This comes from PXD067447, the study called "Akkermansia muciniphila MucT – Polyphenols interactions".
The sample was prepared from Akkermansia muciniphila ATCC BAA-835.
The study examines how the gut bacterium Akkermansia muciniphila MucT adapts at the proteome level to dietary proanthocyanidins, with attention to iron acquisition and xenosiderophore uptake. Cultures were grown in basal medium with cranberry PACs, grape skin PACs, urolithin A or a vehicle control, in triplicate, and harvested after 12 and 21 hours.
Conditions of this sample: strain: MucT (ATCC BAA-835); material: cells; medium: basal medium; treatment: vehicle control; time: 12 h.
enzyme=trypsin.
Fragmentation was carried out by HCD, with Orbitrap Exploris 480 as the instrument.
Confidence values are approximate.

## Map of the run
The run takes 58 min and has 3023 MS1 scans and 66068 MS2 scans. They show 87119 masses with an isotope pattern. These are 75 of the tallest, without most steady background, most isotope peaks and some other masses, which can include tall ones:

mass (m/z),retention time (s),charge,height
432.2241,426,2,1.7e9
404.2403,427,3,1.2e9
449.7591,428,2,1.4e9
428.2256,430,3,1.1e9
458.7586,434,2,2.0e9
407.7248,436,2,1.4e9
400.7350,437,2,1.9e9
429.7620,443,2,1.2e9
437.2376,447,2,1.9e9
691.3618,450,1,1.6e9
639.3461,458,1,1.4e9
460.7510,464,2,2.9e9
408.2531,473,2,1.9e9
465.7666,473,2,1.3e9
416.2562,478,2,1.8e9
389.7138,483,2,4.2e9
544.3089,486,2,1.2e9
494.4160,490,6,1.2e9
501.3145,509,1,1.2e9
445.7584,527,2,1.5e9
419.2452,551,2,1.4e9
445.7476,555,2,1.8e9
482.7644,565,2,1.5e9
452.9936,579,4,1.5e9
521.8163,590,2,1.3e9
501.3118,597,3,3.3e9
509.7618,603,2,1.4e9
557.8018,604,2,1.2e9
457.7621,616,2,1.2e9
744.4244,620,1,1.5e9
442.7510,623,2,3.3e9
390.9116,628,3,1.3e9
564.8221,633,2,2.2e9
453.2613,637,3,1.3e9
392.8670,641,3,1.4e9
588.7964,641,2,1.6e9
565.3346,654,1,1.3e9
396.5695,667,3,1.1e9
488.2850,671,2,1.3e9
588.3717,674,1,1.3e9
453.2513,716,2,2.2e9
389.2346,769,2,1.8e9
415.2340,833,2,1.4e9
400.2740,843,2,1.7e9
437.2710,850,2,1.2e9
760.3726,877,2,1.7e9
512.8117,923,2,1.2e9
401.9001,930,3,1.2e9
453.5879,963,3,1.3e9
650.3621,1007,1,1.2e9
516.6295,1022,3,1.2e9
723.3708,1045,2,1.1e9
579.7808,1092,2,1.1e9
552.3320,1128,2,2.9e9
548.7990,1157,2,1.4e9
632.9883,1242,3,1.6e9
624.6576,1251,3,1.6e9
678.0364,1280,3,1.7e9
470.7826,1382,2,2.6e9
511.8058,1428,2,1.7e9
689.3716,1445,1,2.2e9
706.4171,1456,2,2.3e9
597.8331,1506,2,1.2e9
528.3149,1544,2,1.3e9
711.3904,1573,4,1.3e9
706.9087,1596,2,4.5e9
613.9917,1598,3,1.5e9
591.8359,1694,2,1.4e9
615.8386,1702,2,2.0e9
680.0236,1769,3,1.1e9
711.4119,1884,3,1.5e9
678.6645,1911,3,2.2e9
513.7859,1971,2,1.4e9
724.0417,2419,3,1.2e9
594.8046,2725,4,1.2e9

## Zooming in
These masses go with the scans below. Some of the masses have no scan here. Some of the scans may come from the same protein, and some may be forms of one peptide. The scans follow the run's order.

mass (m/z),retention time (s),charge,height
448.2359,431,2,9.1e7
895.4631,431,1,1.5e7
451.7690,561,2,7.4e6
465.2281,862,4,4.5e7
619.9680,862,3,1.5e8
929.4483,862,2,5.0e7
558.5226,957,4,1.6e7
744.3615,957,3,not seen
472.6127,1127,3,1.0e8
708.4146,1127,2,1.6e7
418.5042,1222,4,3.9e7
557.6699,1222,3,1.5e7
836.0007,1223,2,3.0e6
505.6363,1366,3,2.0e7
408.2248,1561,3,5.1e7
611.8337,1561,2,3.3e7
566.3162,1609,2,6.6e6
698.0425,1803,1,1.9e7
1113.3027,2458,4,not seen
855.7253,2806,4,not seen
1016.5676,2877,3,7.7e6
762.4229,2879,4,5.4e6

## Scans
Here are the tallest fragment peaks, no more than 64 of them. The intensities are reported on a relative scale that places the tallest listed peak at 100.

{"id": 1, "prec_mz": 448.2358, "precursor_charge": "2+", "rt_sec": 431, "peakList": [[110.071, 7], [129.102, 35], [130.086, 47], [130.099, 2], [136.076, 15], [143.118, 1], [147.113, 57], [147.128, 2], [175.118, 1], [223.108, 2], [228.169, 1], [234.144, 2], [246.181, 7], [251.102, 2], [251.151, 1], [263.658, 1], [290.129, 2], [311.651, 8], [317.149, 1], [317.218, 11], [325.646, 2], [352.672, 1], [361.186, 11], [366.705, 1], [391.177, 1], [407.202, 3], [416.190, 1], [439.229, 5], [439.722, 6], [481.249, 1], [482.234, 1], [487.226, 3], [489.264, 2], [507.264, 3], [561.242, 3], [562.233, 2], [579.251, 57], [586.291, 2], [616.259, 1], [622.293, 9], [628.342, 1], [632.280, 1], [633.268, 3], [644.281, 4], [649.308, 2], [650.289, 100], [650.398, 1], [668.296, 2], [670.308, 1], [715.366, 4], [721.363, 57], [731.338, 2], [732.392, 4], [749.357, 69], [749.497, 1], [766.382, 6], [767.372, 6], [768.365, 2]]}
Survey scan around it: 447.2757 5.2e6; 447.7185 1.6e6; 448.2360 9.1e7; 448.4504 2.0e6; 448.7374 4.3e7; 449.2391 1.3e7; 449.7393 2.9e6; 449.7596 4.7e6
Assigned peaks:
y1-H2O	129.10
y1-NH3	130.09
immonium Y	136.08
y1	147.11
a2	223.11
y2-H2O	228.17
y2	246.18
b2	251.10
b5^2	290.13
y3	317.22
b6^2	325.65
y7^2	366.71
b3	407.20
internal-SRGD	416.19
p-H2O^2	439.23
p-NH3^2	439.72
y5	489.26
b5-H2O	561.24
b5	579.25
a6	622.29
y6-NH3	628.34
b6-H2O	632.28
b6-NH3	633.27
b6	650.29
y7-NH3	715.37
a7	721.36
y7	732.39
b7	749.36
Top candidate: YSRGDAVK (confident, 99%)
Protein: Glycoside hydrolase family 31 (Amuc_1008, B2UQU9)

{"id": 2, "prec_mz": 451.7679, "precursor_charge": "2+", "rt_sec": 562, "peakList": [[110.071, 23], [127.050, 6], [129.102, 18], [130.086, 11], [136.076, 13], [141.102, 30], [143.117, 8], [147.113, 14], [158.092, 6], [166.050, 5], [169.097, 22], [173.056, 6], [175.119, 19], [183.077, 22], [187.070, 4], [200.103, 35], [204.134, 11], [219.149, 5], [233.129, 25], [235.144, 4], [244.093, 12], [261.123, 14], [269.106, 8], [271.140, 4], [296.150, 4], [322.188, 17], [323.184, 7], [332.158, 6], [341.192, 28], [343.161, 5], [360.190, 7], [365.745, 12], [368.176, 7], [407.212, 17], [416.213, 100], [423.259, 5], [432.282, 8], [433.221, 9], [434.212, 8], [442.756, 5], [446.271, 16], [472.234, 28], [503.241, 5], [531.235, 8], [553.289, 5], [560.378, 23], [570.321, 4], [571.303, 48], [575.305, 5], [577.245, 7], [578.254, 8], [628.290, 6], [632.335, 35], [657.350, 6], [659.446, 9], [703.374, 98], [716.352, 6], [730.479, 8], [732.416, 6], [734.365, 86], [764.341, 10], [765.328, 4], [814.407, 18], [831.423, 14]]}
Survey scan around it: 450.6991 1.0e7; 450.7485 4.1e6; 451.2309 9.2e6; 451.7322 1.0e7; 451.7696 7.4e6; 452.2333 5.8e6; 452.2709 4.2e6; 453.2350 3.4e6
Assigned peaks:
y1-H2O	129.10
y1-NH3	130.09
y1	147.11
b2	173.06
b3	244.09
b4	343.16
y7^2	365.75
y8^2	423.26
y4	432.28
y5	560.38
b6	570.32
y6	659.45
y7	730.48
Top candidate: GDAVKVSVK (probable, 90%)
Protein: Glycoside hydrolase family 31 (Amuc_1008, B2UQU9)
Apparently also in the isolation window: APYVMHGK (2+, m/z 451.73): b2 169.10, y2 204.13, b3 332.16, y3 341.19, y4 472.23, y5 571.30, y6 734.37, y7 831.42

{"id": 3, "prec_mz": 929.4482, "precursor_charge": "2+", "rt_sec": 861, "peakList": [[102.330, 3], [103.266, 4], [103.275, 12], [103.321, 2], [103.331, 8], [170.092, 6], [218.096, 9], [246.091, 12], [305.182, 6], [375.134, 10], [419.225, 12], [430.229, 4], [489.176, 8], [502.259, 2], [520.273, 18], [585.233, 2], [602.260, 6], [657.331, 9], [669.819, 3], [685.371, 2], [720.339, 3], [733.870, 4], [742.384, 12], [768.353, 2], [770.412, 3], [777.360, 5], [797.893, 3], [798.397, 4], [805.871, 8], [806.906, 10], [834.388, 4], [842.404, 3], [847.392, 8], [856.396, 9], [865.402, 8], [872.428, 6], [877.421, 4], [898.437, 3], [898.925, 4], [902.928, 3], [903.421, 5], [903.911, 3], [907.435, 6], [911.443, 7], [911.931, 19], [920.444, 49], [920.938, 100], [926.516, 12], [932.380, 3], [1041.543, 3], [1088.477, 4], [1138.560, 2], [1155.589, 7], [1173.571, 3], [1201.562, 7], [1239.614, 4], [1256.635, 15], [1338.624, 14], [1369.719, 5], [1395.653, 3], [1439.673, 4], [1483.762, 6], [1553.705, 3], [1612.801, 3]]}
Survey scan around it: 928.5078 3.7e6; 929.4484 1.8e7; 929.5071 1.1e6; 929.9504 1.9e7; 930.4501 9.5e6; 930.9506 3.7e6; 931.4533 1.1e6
Assigned peaks:
a2	218.10
b2	246.09
y3	305.18
b3	375.13
y4	419.23
b4	489.18
y5-H2O	502.26
y5	520.27
b5-NH3	585.23
b5	602.26
y6	657.33
b11^2	669.82
b12^2	720.34
y13-NH3^2	733.87
y13^2	742.38
b13-H2O^2	768.35
y7	770.41
b13^2	777.36
y14-H2O^2	797.89
y14-NH3^2	798.40
b14^2	805.87
y14^2	806.91
b15-H2O^2	847.39
b15^2	856.40
y15^2	872.43
p-H2O^2	920.44
p-NH3^2	920.94
y8	926.52
b8	932.38
y9	1041.54
b9	1088.48
y10-NH3	1138.56
y10	1155.59
a10	1173.57
b10	1201.56
y11-NH3	1239.61
y11	1256.64
b11	1338.62
y12	1369.72
b12	1439.67
y13	1483.76
b13	1553.71
y14	1612.80
Top candidate: NMENLTNDRLHTNGTK (confident, 99%)
Protein: Glycoside hydrolase family 31 (Amuc_1008, B2UQU9)

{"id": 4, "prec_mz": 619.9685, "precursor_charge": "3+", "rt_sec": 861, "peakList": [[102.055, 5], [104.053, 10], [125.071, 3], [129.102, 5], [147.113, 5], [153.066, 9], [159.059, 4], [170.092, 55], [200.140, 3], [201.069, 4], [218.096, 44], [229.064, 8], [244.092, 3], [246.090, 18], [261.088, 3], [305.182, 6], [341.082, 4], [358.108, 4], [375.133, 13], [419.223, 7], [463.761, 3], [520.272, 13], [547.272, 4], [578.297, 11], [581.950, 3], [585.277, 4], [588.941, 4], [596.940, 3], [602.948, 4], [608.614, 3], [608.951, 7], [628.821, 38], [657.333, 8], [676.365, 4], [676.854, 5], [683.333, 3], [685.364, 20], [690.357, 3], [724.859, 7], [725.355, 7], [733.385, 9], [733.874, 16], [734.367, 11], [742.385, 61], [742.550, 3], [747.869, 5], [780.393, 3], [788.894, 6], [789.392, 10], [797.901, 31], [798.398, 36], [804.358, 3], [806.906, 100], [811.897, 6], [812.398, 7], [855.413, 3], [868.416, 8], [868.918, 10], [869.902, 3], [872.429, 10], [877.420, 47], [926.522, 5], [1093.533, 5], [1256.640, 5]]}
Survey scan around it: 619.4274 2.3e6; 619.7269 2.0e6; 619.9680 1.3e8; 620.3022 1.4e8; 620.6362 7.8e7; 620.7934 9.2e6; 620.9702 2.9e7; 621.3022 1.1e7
Same neutral mass as scan 3, at another charge and at about the same time. Shared peaks include that scan's y4, y5, y6, y8, y11, y13^2, y14^2 and y15^2.
Assigned peaks:
immonium E	102.06
immonium M	104.05
y1-H2O	129.10
y1	147.11
a2	218.10
b2-NH3	229.06
internal-EN	244.09
b2	246.09
internal-ME	261.09
y3	305.18
b3-NH3	358.11
b3	375.13
y4	419.22
y8^2	463.76
y5	520.27
y10^2	578.30
y15^3	581.95
y11^2	628.82
y6	657.33
y12-H2O^2	676.37
y12-NH3^2	676.85
y12^2	685.36
y13-H2O^2	733.39
y13-NH3^2	733.87
y13^2	742.39
y14-H2O^2	797.90
y14-NH3^2	798.40
y14^2	806.91
y15^2	872.43
y8	926.52
y11	1256.64
Top candidate: NMENLTNDRLHTNGTK (confident, 99%)
Protein: Glycoside hydrolase family 31 (Amuc_1008, B2UQU9)

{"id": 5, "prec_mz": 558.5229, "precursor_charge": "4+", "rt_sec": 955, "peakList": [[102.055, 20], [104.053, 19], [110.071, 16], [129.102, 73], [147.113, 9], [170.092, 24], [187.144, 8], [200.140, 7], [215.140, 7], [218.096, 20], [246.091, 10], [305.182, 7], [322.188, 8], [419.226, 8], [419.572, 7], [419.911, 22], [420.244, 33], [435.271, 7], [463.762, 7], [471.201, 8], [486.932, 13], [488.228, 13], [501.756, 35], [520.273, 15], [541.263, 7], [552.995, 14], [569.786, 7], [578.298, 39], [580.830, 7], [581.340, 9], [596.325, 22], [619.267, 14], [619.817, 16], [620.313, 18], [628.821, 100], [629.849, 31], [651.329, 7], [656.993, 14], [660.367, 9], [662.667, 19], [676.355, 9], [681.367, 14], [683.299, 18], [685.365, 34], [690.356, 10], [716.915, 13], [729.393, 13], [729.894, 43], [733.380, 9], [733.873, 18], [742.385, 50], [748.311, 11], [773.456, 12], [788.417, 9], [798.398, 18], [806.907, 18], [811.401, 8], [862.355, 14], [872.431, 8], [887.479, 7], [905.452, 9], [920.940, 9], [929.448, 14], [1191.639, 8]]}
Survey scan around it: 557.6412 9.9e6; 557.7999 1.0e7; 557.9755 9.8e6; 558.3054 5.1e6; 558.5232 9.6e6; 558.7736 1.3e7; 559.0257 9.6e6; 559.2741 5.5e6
Relative to scan 4, this peptide measures about 373.18 Da heavier. The peaks in common include scan 4's y5, y8^2, y10^2, y11^2, y12^2, y13^2, y14^2 and y15^2. Moved by the same mass: scan 4's b3 to 748.31 (b6 here).
Assigned peaks:
immonium E	102.06
immonium M	104.05
immonium H	110.07
y1-H2O	129.10
y1	147.11
internal-LT-CO	187.14
internal-LT	215.14
a2	218.10
b2	246.09
y3	305.18
y4	419.23
y8^2	463.76
b4-NH3	471.20
b4	488.23
y5	520.27
y10-NH3^2	569.79
y10^2	578.30
b5	619.27
y11-H2O^2	619.82
y11-NH3^2	620.31
y11^2	628.82
y17^3	662.67
y12-H2O^2	676.36
y12^2	685.37
y13-H2O^2	733.38
y13-NH3^2	733.87
y13^2	742.39
b6	748.31
y14-NH3^2	798.40
y14^2	806.91
b7	862.36
y15^2	872.43
y16-NH3^2	920.94
y16^2	929.45
Top candidate: NMKNMENLTNDRLHTNGTK (confident, 99%)
Protein: Glycoside hydrolase family 31 (Amuc_1008, B2UQU9)

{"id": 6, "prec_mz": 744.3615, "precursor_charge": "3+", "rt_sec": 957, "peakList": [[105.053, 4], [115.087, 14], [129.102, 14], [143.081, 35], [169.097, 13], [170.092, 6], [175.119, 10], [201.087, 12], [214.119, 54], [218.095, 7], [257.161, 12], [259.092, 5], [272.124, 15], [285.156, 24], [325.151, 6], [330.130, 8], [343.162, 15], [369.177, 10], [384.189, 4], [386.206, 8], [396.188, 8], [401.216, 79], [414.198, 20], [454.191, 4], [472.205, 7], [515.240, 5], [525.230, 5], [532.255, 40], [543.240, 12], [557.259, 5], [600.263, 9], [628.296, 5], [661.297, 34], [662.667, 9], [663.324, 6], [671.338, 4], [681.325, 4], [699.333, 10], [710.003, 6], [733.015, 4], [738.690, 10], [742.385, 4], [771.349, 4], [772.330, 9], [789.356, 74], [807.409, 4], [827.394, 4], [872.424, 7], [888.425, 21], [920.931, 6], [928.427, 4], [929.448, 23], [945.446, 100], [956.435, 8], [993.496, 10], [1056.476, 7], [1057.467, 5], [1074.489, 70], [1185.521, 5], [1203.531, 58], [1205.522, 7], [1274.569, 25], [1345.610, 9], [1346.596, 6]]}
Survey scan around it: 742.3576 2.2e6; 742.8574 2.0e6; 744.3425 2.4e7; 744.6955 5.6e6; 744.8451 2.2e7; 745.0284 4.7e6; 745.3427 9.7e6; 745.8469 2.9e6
The same neutral mass as scan 5, in a different charge state and at about the same time. Recurring here: scan 5's y13^2, y15^2, y16^2 and y17^3.
Assigned peaks:
y1-H2O	129.10
a2	218.10
y4-H2O	401.22
y17^3	662.67
p-NH3^3	738.69
y13^2	742.39
y15^2	872.42
y16-NH3^2	920.93
y16^2	929.45
y17^2	993.50
Top candidate: NMKNMENLTNDRLHTNGTK (possible, 60%)
Protein: Glycoside hydrolase family 31 (Amuc_1008, B2UQU9), if the peptide is right
Apparently also in the isolation window: AAAAEEGVQEMPER (2+, m/z 744.34): b2 143.08, y1 175.12, b3 214.12, b4 285.16, b5 414.20, y4 532.26, b6 543.24, b7 600.26, y5 661.30, b8 699.33, y6 789.36, b9 827.39, y7 888.43, y8 945.45, b10 956.44, y9 1074.49, y10 1203.53, y11 1274.57, y12 1345.61

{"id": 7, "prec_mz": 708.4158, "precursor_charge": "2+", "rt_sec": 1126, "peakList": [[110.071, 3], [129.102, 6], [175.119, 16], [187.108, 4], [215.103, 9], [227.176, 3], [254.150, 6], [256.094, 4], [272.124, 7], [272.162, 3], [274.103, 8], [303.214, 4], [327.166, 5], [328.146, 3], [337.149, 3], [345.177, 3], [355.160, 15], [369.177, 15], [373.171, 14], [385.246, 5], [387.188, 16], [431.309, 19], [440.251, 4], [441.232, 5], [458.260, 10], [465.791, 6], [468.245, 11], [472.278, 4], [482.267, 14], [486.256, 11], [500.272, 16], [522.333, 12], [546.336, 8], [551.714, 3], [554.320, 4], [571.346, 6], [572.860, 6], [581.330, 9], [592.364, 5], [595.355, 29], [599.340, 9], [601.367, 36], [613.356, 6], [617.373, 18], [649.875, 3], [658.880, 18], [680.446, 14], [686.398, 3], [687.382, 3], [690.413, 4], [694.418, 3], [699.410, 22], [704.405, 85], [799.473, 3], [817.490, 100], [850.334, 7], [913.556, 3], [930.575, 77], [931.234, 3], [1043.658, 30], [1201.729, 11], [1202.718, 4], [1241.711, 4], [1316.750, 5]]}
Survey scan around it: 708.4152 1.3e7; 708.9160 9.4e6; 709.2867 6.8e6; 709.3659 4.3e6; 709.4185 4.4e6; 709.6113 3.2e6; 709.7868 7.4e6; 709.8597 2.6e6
Assigned peaks:
y1	175.12
a2	187.11
b2	215.10
internal-LL	227.18
internal-GTL-H2O	254.15
internal-DGT-H2O	256.09
b3	272.12
internal-GTL	272.16
internal-DGT	274.10
y2	303.21
a4	345.18
b4-H2O	355.16
b4	373.17
internal-GTLL	385.25
internal-DGTL	387.19
y3	431.31
a5	458.26
y8^2	465.79
b5-H2O	468.25
b5	486.26
y9^2	522.33
y4	546.34
a6	571.35
y10^2	572.86
b6-H2O	581.33
y11-H2O^2	592.36
b6	599.34
y11^2	601.37
y5	617.37
y12-H2O^2	649.88
y12^2	658.88
y6-H2O	686.40
y6-NH3	687.38
b7-H2O	694.42
p-H2O^2	699.41
y6	704.41
y7-H2O	799.47
y7	817.49
y8-NH3	913.56
y8	930.58
y9	1043.66
y11	1201.73
b12	1241.71
y12	1316.75
Top candidate: VDGTLLLSADKKR (confident, 99%)
Protein: Glycoside hydrolase family 31 (Amuc_1008, B2UQU9)

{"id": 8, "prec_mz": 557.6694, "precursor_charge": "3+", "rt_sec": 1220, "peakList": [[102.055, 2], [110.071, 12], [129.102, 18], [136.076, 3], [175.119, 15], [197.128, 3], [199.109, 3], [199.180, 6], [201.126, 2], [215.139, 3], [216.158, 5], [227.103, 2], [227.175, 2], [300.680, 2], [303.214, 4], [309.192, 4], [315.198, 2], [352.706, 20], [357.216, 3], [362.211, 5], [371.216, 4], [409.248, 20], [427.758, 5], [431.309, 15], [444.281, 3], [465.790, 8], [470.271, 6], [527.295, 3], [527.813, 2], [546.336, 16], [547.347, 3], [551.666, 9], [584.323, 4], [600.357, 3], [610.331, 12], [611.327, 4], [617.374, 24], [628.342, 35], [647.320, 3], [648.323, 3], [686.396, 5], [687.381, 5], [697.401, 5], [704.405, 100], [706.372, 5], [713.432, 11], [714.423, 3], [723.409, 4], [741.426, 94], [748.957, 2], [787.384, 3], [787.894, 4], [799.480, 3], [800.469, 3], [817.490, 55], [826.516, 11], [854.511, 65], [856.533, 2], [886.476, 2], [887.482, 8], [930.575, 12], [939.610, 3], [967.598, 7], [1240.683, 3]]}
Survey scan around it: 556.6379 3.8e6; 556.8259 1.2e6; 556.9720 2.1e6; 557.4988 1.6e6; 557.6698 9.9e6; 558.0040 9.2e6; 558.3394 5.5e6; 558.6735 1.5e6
Compared with scan 7, the neutral mass is about 255.17 Da heavier. Shared peaks include scan 7's y2, y3, y4, y5, y6, y7, y8 and y8^2. Moved by the same mass: scan 7's b2 to 470.27 (b4 here), b3 to 527.30 (b5 here), b4 to 628.34 (b6 here), b5 to 741.43 (b7 here), b6 to 854.51 (b8 here).
Assigned peaks:
y1	175.12
internal-TL-H2O	197.13
internal-LL-CO	199.18
internal-LS	201.13
internal-TL	215.14
y3^2	216.16
internal-LL	227.18
y5-NH3^2	300.68
y2	303.21
y5^2	309.19
y6^2	352.71
b7-H2O^2	362.21
b7^2	371.22
y7^2	409.25
b8^2	427.76
y3	431.31
y8^2	465.79
b4	470.27
b5	527.30
b10^2	527.81
y4	546.34
p-H2O^3	551.67
b6-H2O	610.33
y5	617.37
b6	628.34
y6-H2O	686.40
y6-NH3	687.38
y6	704.41
a7	713.43
b7-H2O	723.41
b7	741.43
y7-H2O	799.48
y7-NH3	800.47
y7	817.49
a8	826.52
b8	854.51
y8	930.58
b9	967.60
b12	1240.68
Top candidate: VRVDGTLLLSADKKR (confident, 98%)
Protein: Glycoside hydrolase family 31 (Amuc_1008, B2UQU9)

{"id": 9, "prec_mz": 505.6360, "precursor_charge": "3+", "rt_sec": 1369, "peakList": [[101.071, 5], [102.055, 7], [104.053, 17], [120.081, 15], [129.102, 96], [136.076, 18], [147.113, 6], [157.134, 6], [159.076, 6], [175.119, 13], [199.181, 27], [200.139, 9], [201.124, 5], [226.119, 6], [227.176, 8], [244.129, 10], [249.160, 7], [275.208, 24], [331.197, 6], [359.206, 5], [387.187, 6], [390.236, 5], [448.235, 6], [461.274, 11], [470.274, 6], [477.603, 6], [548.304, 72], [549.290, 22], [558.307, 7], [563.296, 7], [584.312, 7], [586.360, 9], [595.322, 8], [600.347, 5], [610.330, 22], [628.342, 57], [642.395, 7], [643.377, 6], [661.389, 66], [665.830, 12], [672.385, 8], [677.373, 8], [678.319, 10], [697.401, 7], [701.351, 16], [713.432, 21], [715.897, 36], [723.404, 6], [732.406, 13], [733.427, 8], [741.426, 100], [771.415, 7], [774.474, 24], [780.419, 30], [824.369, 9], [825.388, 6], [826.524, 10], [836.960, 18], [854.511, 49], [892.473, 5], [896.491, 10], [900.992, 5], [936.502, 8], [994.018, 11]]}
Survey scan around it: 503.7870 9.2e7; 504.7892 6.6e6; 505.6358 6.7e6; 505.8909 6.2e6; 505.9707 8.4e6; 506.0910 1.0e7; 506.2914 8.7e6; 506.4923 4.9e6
Relative to scan 8, the neutral mass is about 156.10 Da lighter. Shared peaks include that scan's b4, b6, b7 and b8. Shifted by that mass: scan 8's y2 to 147.11 (y1 here), y3 to 275.21 (y2 here), y4 to 390.24 (y3 here), y5 to 461.27 (y4 here), y6 to 548.30 (y5 here).
Assigned peaks:
b2-NH3^2	120.08
y1-H2O	129.10
y1	147.11
internal-GT	159.08
internal-LL-CO	199.18
internal-LS	201.12
internal-LL	227.18
internal-DK	244.13
y2	275.21
y6^2	331.20
internal-DGTL	387.19
y3	390.24
y4	461.27
b4	470.27
y5	548.30
a6	600.35
b6-H2O	610.33
b6	628.34
y6-H2O	643.38
y6	661.39
a7	713.43
b7	741.43
y7	774.47
b8	854.51
Top candidate: VRVDGTLLLSADKK (confident, 99%)
Protein: Glycoside hydrolase family 31 (Amuc_1008, B2UQU9)

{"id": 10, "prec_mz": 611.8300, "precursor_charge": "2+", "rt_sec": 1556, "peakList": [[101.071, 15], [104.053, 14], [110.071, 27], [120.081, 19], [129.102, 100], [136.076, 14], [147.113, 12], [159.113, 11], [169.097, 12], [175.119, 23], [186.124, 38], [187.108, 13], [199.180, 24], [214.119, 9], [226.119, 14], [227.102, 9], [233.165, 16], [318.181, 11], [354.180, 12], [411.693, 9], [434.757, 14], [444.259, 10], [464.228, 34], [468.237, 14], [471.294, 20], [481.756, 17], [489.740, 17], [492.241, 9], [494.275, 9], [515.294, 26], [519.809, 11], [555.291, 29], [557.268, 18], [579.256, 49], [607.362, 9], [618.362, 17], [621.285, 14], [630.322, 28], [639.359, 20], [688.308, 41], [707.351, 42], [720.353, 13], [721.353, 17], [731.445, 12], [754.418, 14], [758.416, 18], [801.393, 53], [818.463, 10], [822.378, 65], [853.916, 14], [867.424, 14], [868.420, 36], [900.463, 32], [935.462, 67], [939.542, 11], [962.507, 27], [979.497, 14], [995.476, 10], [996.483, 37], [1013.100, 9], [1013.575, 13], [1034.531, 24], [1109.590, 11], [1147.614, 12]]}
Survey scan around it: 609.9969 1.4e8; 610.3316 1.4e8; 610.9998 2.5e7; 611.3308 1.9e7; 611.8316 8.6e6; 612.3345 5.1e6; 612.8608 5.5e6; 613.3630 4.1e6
Assigned peaks:
immonium F	120.08
y1	175.12
a2	233.17
b3	318.18
y4	444.26
y9^2	481.76
y5	515.29
y10^2	555.29
y6	630.32
y7	758.42
y9	962.51
Top candidate: IFGFKDAPTAR (probable, 90%)
Protein: Glycoside hydrolase family 31 (Amuc_1008, B2UQU9)

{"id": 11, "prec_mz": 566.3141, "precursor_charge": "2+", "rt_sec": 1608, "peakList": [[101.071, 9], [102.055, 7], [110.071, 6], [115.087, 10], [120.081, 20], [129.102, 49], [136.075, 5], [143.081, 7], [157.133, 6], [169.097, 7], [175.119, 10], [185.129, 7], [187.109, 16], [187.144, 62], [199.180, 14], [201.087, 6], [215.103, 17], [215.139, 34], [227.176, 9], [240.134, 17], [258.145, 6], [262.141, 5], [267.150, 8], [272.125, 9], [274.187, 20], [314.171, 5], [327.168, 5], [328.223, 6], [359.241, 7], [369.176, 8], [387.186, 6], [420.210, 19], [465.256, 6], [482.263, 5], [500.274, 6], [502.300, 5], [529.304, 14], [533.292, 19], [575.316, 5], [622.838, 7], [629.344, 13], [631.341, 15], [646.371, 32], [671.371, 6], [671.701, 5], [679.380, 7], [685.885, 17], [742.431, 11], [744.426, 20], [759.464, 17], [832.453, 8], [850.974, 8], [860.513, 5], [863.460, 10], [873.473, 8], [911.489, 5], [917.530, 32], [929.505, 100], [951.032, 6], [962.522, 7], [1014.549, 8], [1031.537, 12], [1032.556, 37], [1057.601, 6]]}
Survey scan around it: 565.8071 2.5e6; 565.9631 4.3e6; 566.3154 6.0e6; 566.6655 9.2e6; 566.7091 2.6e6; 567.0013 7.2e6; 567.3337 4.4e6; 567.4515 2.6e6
Relative to scan 7, the neutral mass is about 284.20 Da lighter. Recurring here: that scan's b2 and b3. Shifted by that mass: scan 7's y4 to 262.14 (y2 here), y6 to 420.21 (y4 here), y7 to 533.29 (y5 here), y8 to 646.37 (y6 here), y9 to 759.46 (y7 here).
Assigned peaks:
y1-H2O	129.10
a2	187.11
b2	215.10
y5-H2O^2	258.15
y2	262.14
y5^2	267.15
b3	272.13
internal-TLL	328.22
y4	420.21
y5	533.29
y6-NH3	629.34
y6	646.37
y7-NH3	742.43
y7	759.46
y8	860.51
y9	917.53
y10-H2O	1014.55
y10	1032.56
Top candidate: VDGTLLLSADK (probable, 90%)
Protein: Glycoside hydrolase family 31 (Amuc_1008, B2UQU9)
Apparently also in the isolation window: VGTELEIDVR (2+, m/z 565.81): y1 175.12, y2 274.19, b4 387.19, b5 500.27, y4 502.30, y5 631.34, y6 744.43, y7 873.47, y9 1031.54

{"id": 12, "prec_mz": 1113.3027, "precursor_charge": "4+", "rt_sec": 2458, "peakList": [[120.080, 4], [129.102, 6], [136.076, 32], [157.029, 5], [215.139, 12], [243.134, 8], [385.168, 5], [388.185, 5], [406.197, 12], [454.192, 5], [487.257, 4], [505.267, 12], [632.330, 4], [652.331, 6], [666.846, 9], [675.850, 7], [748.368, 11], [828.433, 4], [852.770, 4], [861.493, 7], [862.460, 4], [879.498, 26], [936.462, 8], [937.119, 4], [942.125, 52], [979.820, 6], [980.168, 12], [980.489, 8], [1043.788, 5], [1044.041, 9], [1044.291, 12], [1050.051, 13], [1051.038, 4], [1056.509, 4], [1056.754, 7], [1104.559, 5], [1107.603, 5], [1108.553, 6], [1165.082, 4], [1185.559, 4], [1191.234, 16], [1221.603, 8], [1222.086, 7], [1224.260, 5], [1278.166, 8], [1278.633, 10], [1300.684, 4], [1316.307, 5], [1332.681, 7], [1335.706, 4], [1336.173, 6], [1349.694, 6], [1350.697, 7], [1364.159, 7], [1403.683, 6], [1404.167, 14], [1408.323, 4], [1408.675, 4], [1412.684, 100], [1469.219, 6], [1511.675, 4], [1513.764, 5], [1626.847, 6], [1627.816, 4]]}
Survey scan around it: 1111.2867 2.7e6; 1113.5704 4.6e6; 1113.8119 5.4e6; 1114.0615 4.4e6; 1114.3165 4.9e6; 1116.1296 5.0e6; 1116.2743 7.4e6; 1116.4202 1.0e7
Assigned peaks:
immonium F	120.08
immonium Y	136.08
a2	215.14
b2	243.13
internal-PGTE	385.17
b3-H2O	388.19
b3	406.20
b4-H2O	487.26
b4	505.27
b11^2	632.33
b5	652.33
b12-H2O^2	666.85
b12^2	675.85
b13-H2O^2	748.37
b7-H2O	861.49
b15^2	862.46
b7	879.50
y25^3	942.13
y26^3	979.82
y18^2	1050.05
y32^3	1191.23
y21^2	1221.60
y33^3	1224.26
y22^2	1278.17
y11	1300.68
b12-H2O	1332.68
b12	1350.70
y24^2	1364.16
y25-H2O^2	1403.68
y25-NH3^2	1404.17
y25^2	1412.68
y26^2	1469.22
b13	1513.76
b14	1626.85
Top candidate: EIYVFKVPGTESYLPGDINNDGKIDRNDLTSYINYTGLR (probable, 90%)
Protein: Glycoside hydrolase family 31 (Amuc_1008, B2UQU9)

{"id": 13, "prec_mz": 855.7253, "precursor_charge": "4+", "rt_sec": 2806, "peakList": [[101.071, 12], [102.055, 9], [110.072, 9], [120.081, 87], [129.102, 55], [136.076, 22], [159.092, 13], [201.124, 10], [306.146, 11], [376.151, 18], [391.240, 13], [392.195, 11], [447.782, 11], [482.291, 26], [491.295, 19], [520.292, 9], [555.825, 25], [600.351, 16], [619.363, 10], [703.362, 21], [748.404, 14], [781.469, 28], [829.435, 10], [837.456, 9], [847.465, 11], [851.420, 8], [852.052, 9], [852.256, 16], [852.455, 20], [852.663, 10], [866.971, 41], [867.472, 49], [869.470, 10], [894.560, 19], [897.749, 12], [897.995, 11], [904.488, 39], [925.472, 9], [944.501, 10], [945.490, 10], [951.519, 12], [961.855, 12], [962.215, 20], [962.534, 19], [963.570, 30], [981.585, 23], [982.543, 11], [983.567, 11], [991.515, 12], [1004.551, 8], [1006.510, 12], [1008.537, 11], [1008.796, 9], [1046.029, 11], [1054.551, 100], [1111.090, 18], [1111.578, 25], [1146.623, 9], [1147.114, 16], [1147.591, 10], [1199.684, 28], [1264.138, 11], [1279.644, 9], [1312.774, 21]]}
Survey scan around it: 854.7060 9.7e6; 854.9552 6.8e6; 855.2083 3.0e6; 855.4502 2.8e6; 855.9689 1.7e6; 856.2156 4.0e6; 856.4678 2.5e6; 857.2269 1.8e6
Assigned peaks:
immonium E	102.06
immonium F	120.08
y1-H2O	129.10
immonium Y	136.08
internal-LS	201.12
internal-SFA	306.15
internal-PYD	376.15
b7^2	391.24
y3	392.20
b8^2	447.78
b9-H2O^2	482.29
b9^2	491.30
y4	520.29
b10-H2O^2	555.83
b11^2	600.35
y5	619.36
y18^3	703.36
y6	748.40
b7	781.47
y7	847.47
y15^2	866.97
y15^2 isotope	867.47
b8	894.56
y8	904.49
b9-H2O	963.57
b9	981.59
y18-NH3^2	1046.03
y18^2	1054.55
y19^2	1111.09
y20^2	1146.62
b11	1199.68
b12	1312.77
Top candidate: NLRLVNALSFALPYDPKDLEFVGVEVKNMK (probable, 90%)
Protein: Glycoside hydrolase family 31 (Amuc_1008, B2UQU9)

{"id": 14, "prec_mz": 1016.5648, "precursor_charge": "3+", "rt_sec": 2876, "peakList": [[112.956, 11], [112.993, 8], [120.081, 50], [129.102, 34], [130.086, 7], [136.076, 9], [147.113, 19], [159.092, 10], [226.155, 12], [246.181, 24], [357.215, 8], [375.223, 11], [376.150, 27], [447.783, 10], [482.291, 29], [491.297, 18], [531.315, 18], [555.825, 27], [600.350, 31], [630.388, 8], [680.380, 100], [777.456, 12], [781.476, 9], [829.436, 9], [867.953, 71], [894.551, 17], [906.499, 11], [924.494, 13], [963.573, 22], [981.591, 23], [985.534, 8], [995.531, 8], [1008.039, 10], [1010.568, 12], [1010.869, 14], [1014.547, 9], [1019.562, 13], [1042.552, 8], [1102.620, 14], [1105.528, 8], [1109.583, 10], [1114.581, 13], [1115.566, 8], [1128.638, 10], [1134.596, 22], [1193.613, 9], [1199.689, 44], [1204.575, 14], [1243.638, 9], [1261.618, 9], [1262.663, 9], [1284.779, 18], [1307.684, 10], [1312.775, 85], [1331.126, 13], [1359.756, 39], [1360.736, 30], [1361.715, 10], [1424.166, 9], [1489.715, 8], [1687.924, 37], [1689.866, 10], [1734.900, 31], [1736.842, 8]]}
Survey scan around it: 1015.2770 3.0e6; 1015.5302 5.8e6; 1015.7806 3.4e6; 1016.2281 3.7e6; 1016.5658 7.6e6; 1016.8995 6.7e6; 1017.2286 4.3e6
Assigned peaks:
immonium F	120.08
y1-H2O	129.10
y1-NH3	130.09
immonium Y	136.08
y1	147.11
internal-PK	226.16
y2	246.18
y3-H2O	357.22
y3	375.22
internal-PYD	376.15
b8^2	447.78
b9-H2O^2	482.29
b9^2	491.30
y5	531.32
b10-H2O^2	555.83
b11^2	600.35
y6	630.39
y12^2	680.38
y7	777.46
b7	781.48
y15^2	867.95
b8	894.55
y8	906.50
y16^2	924.49
b9-H2O	963.57
b9	981.59
p-NH3^3	1010.57
b18^2	1014.55
y9	1019.56
b10	1128.64
y10	1134.60
b11	1199.69
a12	1284.78
b12	1312.78
y12	1359.76
b15	1687.92
y15	1734.90
Top candidate: NLRLVNALSFALPYDPKDLEFVGVEVK selected as M+1 (confident, 99%)
Protein: Glycoside hydrolase family 31 (Amuc_1008, B2UQU9)

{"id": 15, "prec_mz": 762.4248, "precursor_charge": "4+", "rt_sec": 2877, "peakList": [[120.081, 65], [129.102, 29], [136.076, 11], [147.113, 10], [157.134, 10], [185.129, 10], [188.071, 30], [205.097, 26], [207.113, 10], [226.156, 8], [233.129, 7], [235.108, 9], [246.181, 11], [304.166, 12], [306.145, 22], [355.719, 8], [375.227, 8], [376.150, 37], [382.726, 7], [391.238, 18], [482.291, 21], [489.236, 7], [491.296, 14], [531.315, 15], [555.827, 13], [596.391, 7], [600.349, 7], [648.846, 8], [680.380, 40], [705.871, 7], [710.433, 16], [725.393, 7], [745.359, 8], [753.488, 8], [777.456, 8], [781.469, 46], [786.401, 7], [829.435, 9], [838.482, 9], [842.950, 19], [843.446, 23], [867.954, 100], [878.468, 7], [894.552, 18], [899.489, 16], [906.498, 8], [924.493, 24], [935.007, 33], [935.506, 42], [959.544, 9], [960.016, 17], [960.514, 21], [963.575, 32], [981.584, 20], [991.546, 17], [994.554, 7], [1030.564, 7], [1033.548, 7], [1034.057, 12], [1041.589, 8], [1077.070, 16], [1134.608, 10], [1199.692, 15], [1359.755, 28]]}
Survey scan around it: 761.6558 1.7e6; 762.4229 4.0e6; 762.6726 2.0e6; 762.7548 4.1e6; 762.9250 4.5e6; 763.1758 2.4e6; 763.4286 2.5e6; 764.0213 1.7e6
Against scan 13, the neutral mass is about 373.20 Da lighter. Recurring here: scan 13's b7, b7^2, b8, b9, b9^2, b11 and b11^2. Moved by the same mass, divided by the ion's charge: that scan's y15^2 to 680.38 (y12^2 here), y18^2 to 867.95 (y15^2 here), y19^2 to 924.49 (y16^2 here), y20^2 to 960.02 (y17^2 here).
Assigned peaks:
immonium F	120.08
y1-H2O	129.10
immonium Y	136.08
y1	147.11
internal-AL-CO	157.13
internal-AL	185.13
internal-SF-CO	207.11
internal-PK	226.16
internal-SF	235.11
y2	246.18
internal-FVG	304.17
internal-SFA	306.15
b6^2	355.72
y3	375.23
internal-PYD	376.15
b7-NH3^2	382.73
b7^2	391.24
b9-H2O^2	482.29
internal-LPYD	489.24
b9^2	491.30
y5	531.32
b10-H2O^2	555.83
b5	596.39
b11^2	600.35
y12^2	680.38
b6	710.43
y7	777.46
b7	781.47
y15^2	867.95
b8	894.55
y8	906.50
y16^2	924.49
y17^2	960.02
y17^2 isotope	960.51
b9-H2O	963.58
b9	981.58
y18^2	1033.55
y18^2 isotope	1034.06
y19^2	1077.07
y10	1134.61
b11	1199.69
y12	1359.76
Top candidate: NLRLVNALSFALPYDPKDLEFVGVEVK (confident, 99%)
Protein: Glycoside hydrolase family 31 (Amuc_1008, B2UQU9)

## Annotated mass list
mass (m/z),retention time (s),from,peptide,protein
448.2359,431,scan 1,YSRGDAVK,Glycoside hydrolase family 31 (B2UQU9)
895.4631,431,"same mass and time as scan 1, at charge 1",YSRGDAVK,Glycoside hydrolase family 31 (B2UQU9)
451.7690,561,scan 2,GDAVKVSVK,Glycoside hydrolase family 31 (B2UQU9)
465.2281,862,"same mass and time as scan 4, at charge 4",NMENLTNDRLHTNGTK,Glycoside hydrolase family 31 (B2UQU9)
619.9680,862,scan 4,NMENLTNDRLHTNGTK,Glycoside hydrolase family 31 (B2UQU9)
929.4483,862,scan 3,NMENLTNDRLHTNGTK,Glycoside hydrolase family 31 (B2UQU9)
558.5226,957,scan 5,NMKNMENLTNDRLHTNGTK,Glycoside hydrolase family 31 (B2UQU9)
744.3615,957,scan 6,NMKNMENLTNDRLHTNGTK (uncertain),"Glycoside hydrolase family 31 (B2UQU9), if the peptide is right"
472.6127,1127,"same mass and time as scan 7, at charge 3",VDGTLLLSADKKR,Glycoside hydrolase family 31 (B2UQU9)
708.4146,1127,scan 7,VDGTLLLSADKKR,Glycoside hydrolase family 31 (B2UQU9)
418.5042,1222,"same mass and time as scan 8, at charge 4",VRVDGTLLLSADKKR,Glycoside hydrolase family 31 (B2UQU9)
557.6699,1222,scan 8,VRVDGTLLLSADKKR,Glycoside hydrolase family 31 (B2UQU9)
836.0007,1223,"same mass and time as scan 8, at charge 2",VRVDGTLLLSADKKR,Glycoside hydrolase family 31 (B2UQU9)
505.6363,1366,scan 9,VRVDGTLLLSADKK,Glycoside hydrolase family 31 (B2UQU9)
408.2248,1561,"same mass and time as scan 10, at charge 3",IFGFKDAPTAR,Glycoside hydrolase family 31 (B2UQU9)
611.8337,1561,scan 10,IFGFKDAPTAR,Glycoside hydrolase family 31 (B2UQU9)
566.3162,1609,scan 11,VDGTLLLSADK,Glycoside hydrolase family 31 (B2UQU9)
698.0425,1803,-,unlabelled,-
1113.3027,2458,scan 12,EIYVFKVPGTESYLPGDINNDGKIDRNDLTSYINYTGLR,Glycoside hydrolase family 31 (B2UQU9)
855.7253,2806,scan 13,NLRLVNALSFALPYDPKDLEFVGVEVKNMK,Glycoside hydrolase family 31 (B2UQU9)
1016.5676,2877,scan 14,NLRLVNALSFALPYDPKDLEFVGVEVK selected as M+1,Glycoside hydrolase family 31 (B2UQU9)
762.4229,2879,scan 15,NLRLVNALSFALPYDPKDLEFVGVEVK,Glycoside hydrolase family 31 (B2UQU9)

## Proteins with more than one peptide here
- Scans 1, 2, 3, 4, 5, 7, 8, 9, 10, 11, 12, 13, 14 and 15: 12 peptides of Glycoside hydrolase family 31 (Amuc_1008, B2UQU9). These scans cover residues 1047-1057, 1075-1113, 1184-1210 and 1213-1258 of its 1311 residues. Scan 6 may belong here too.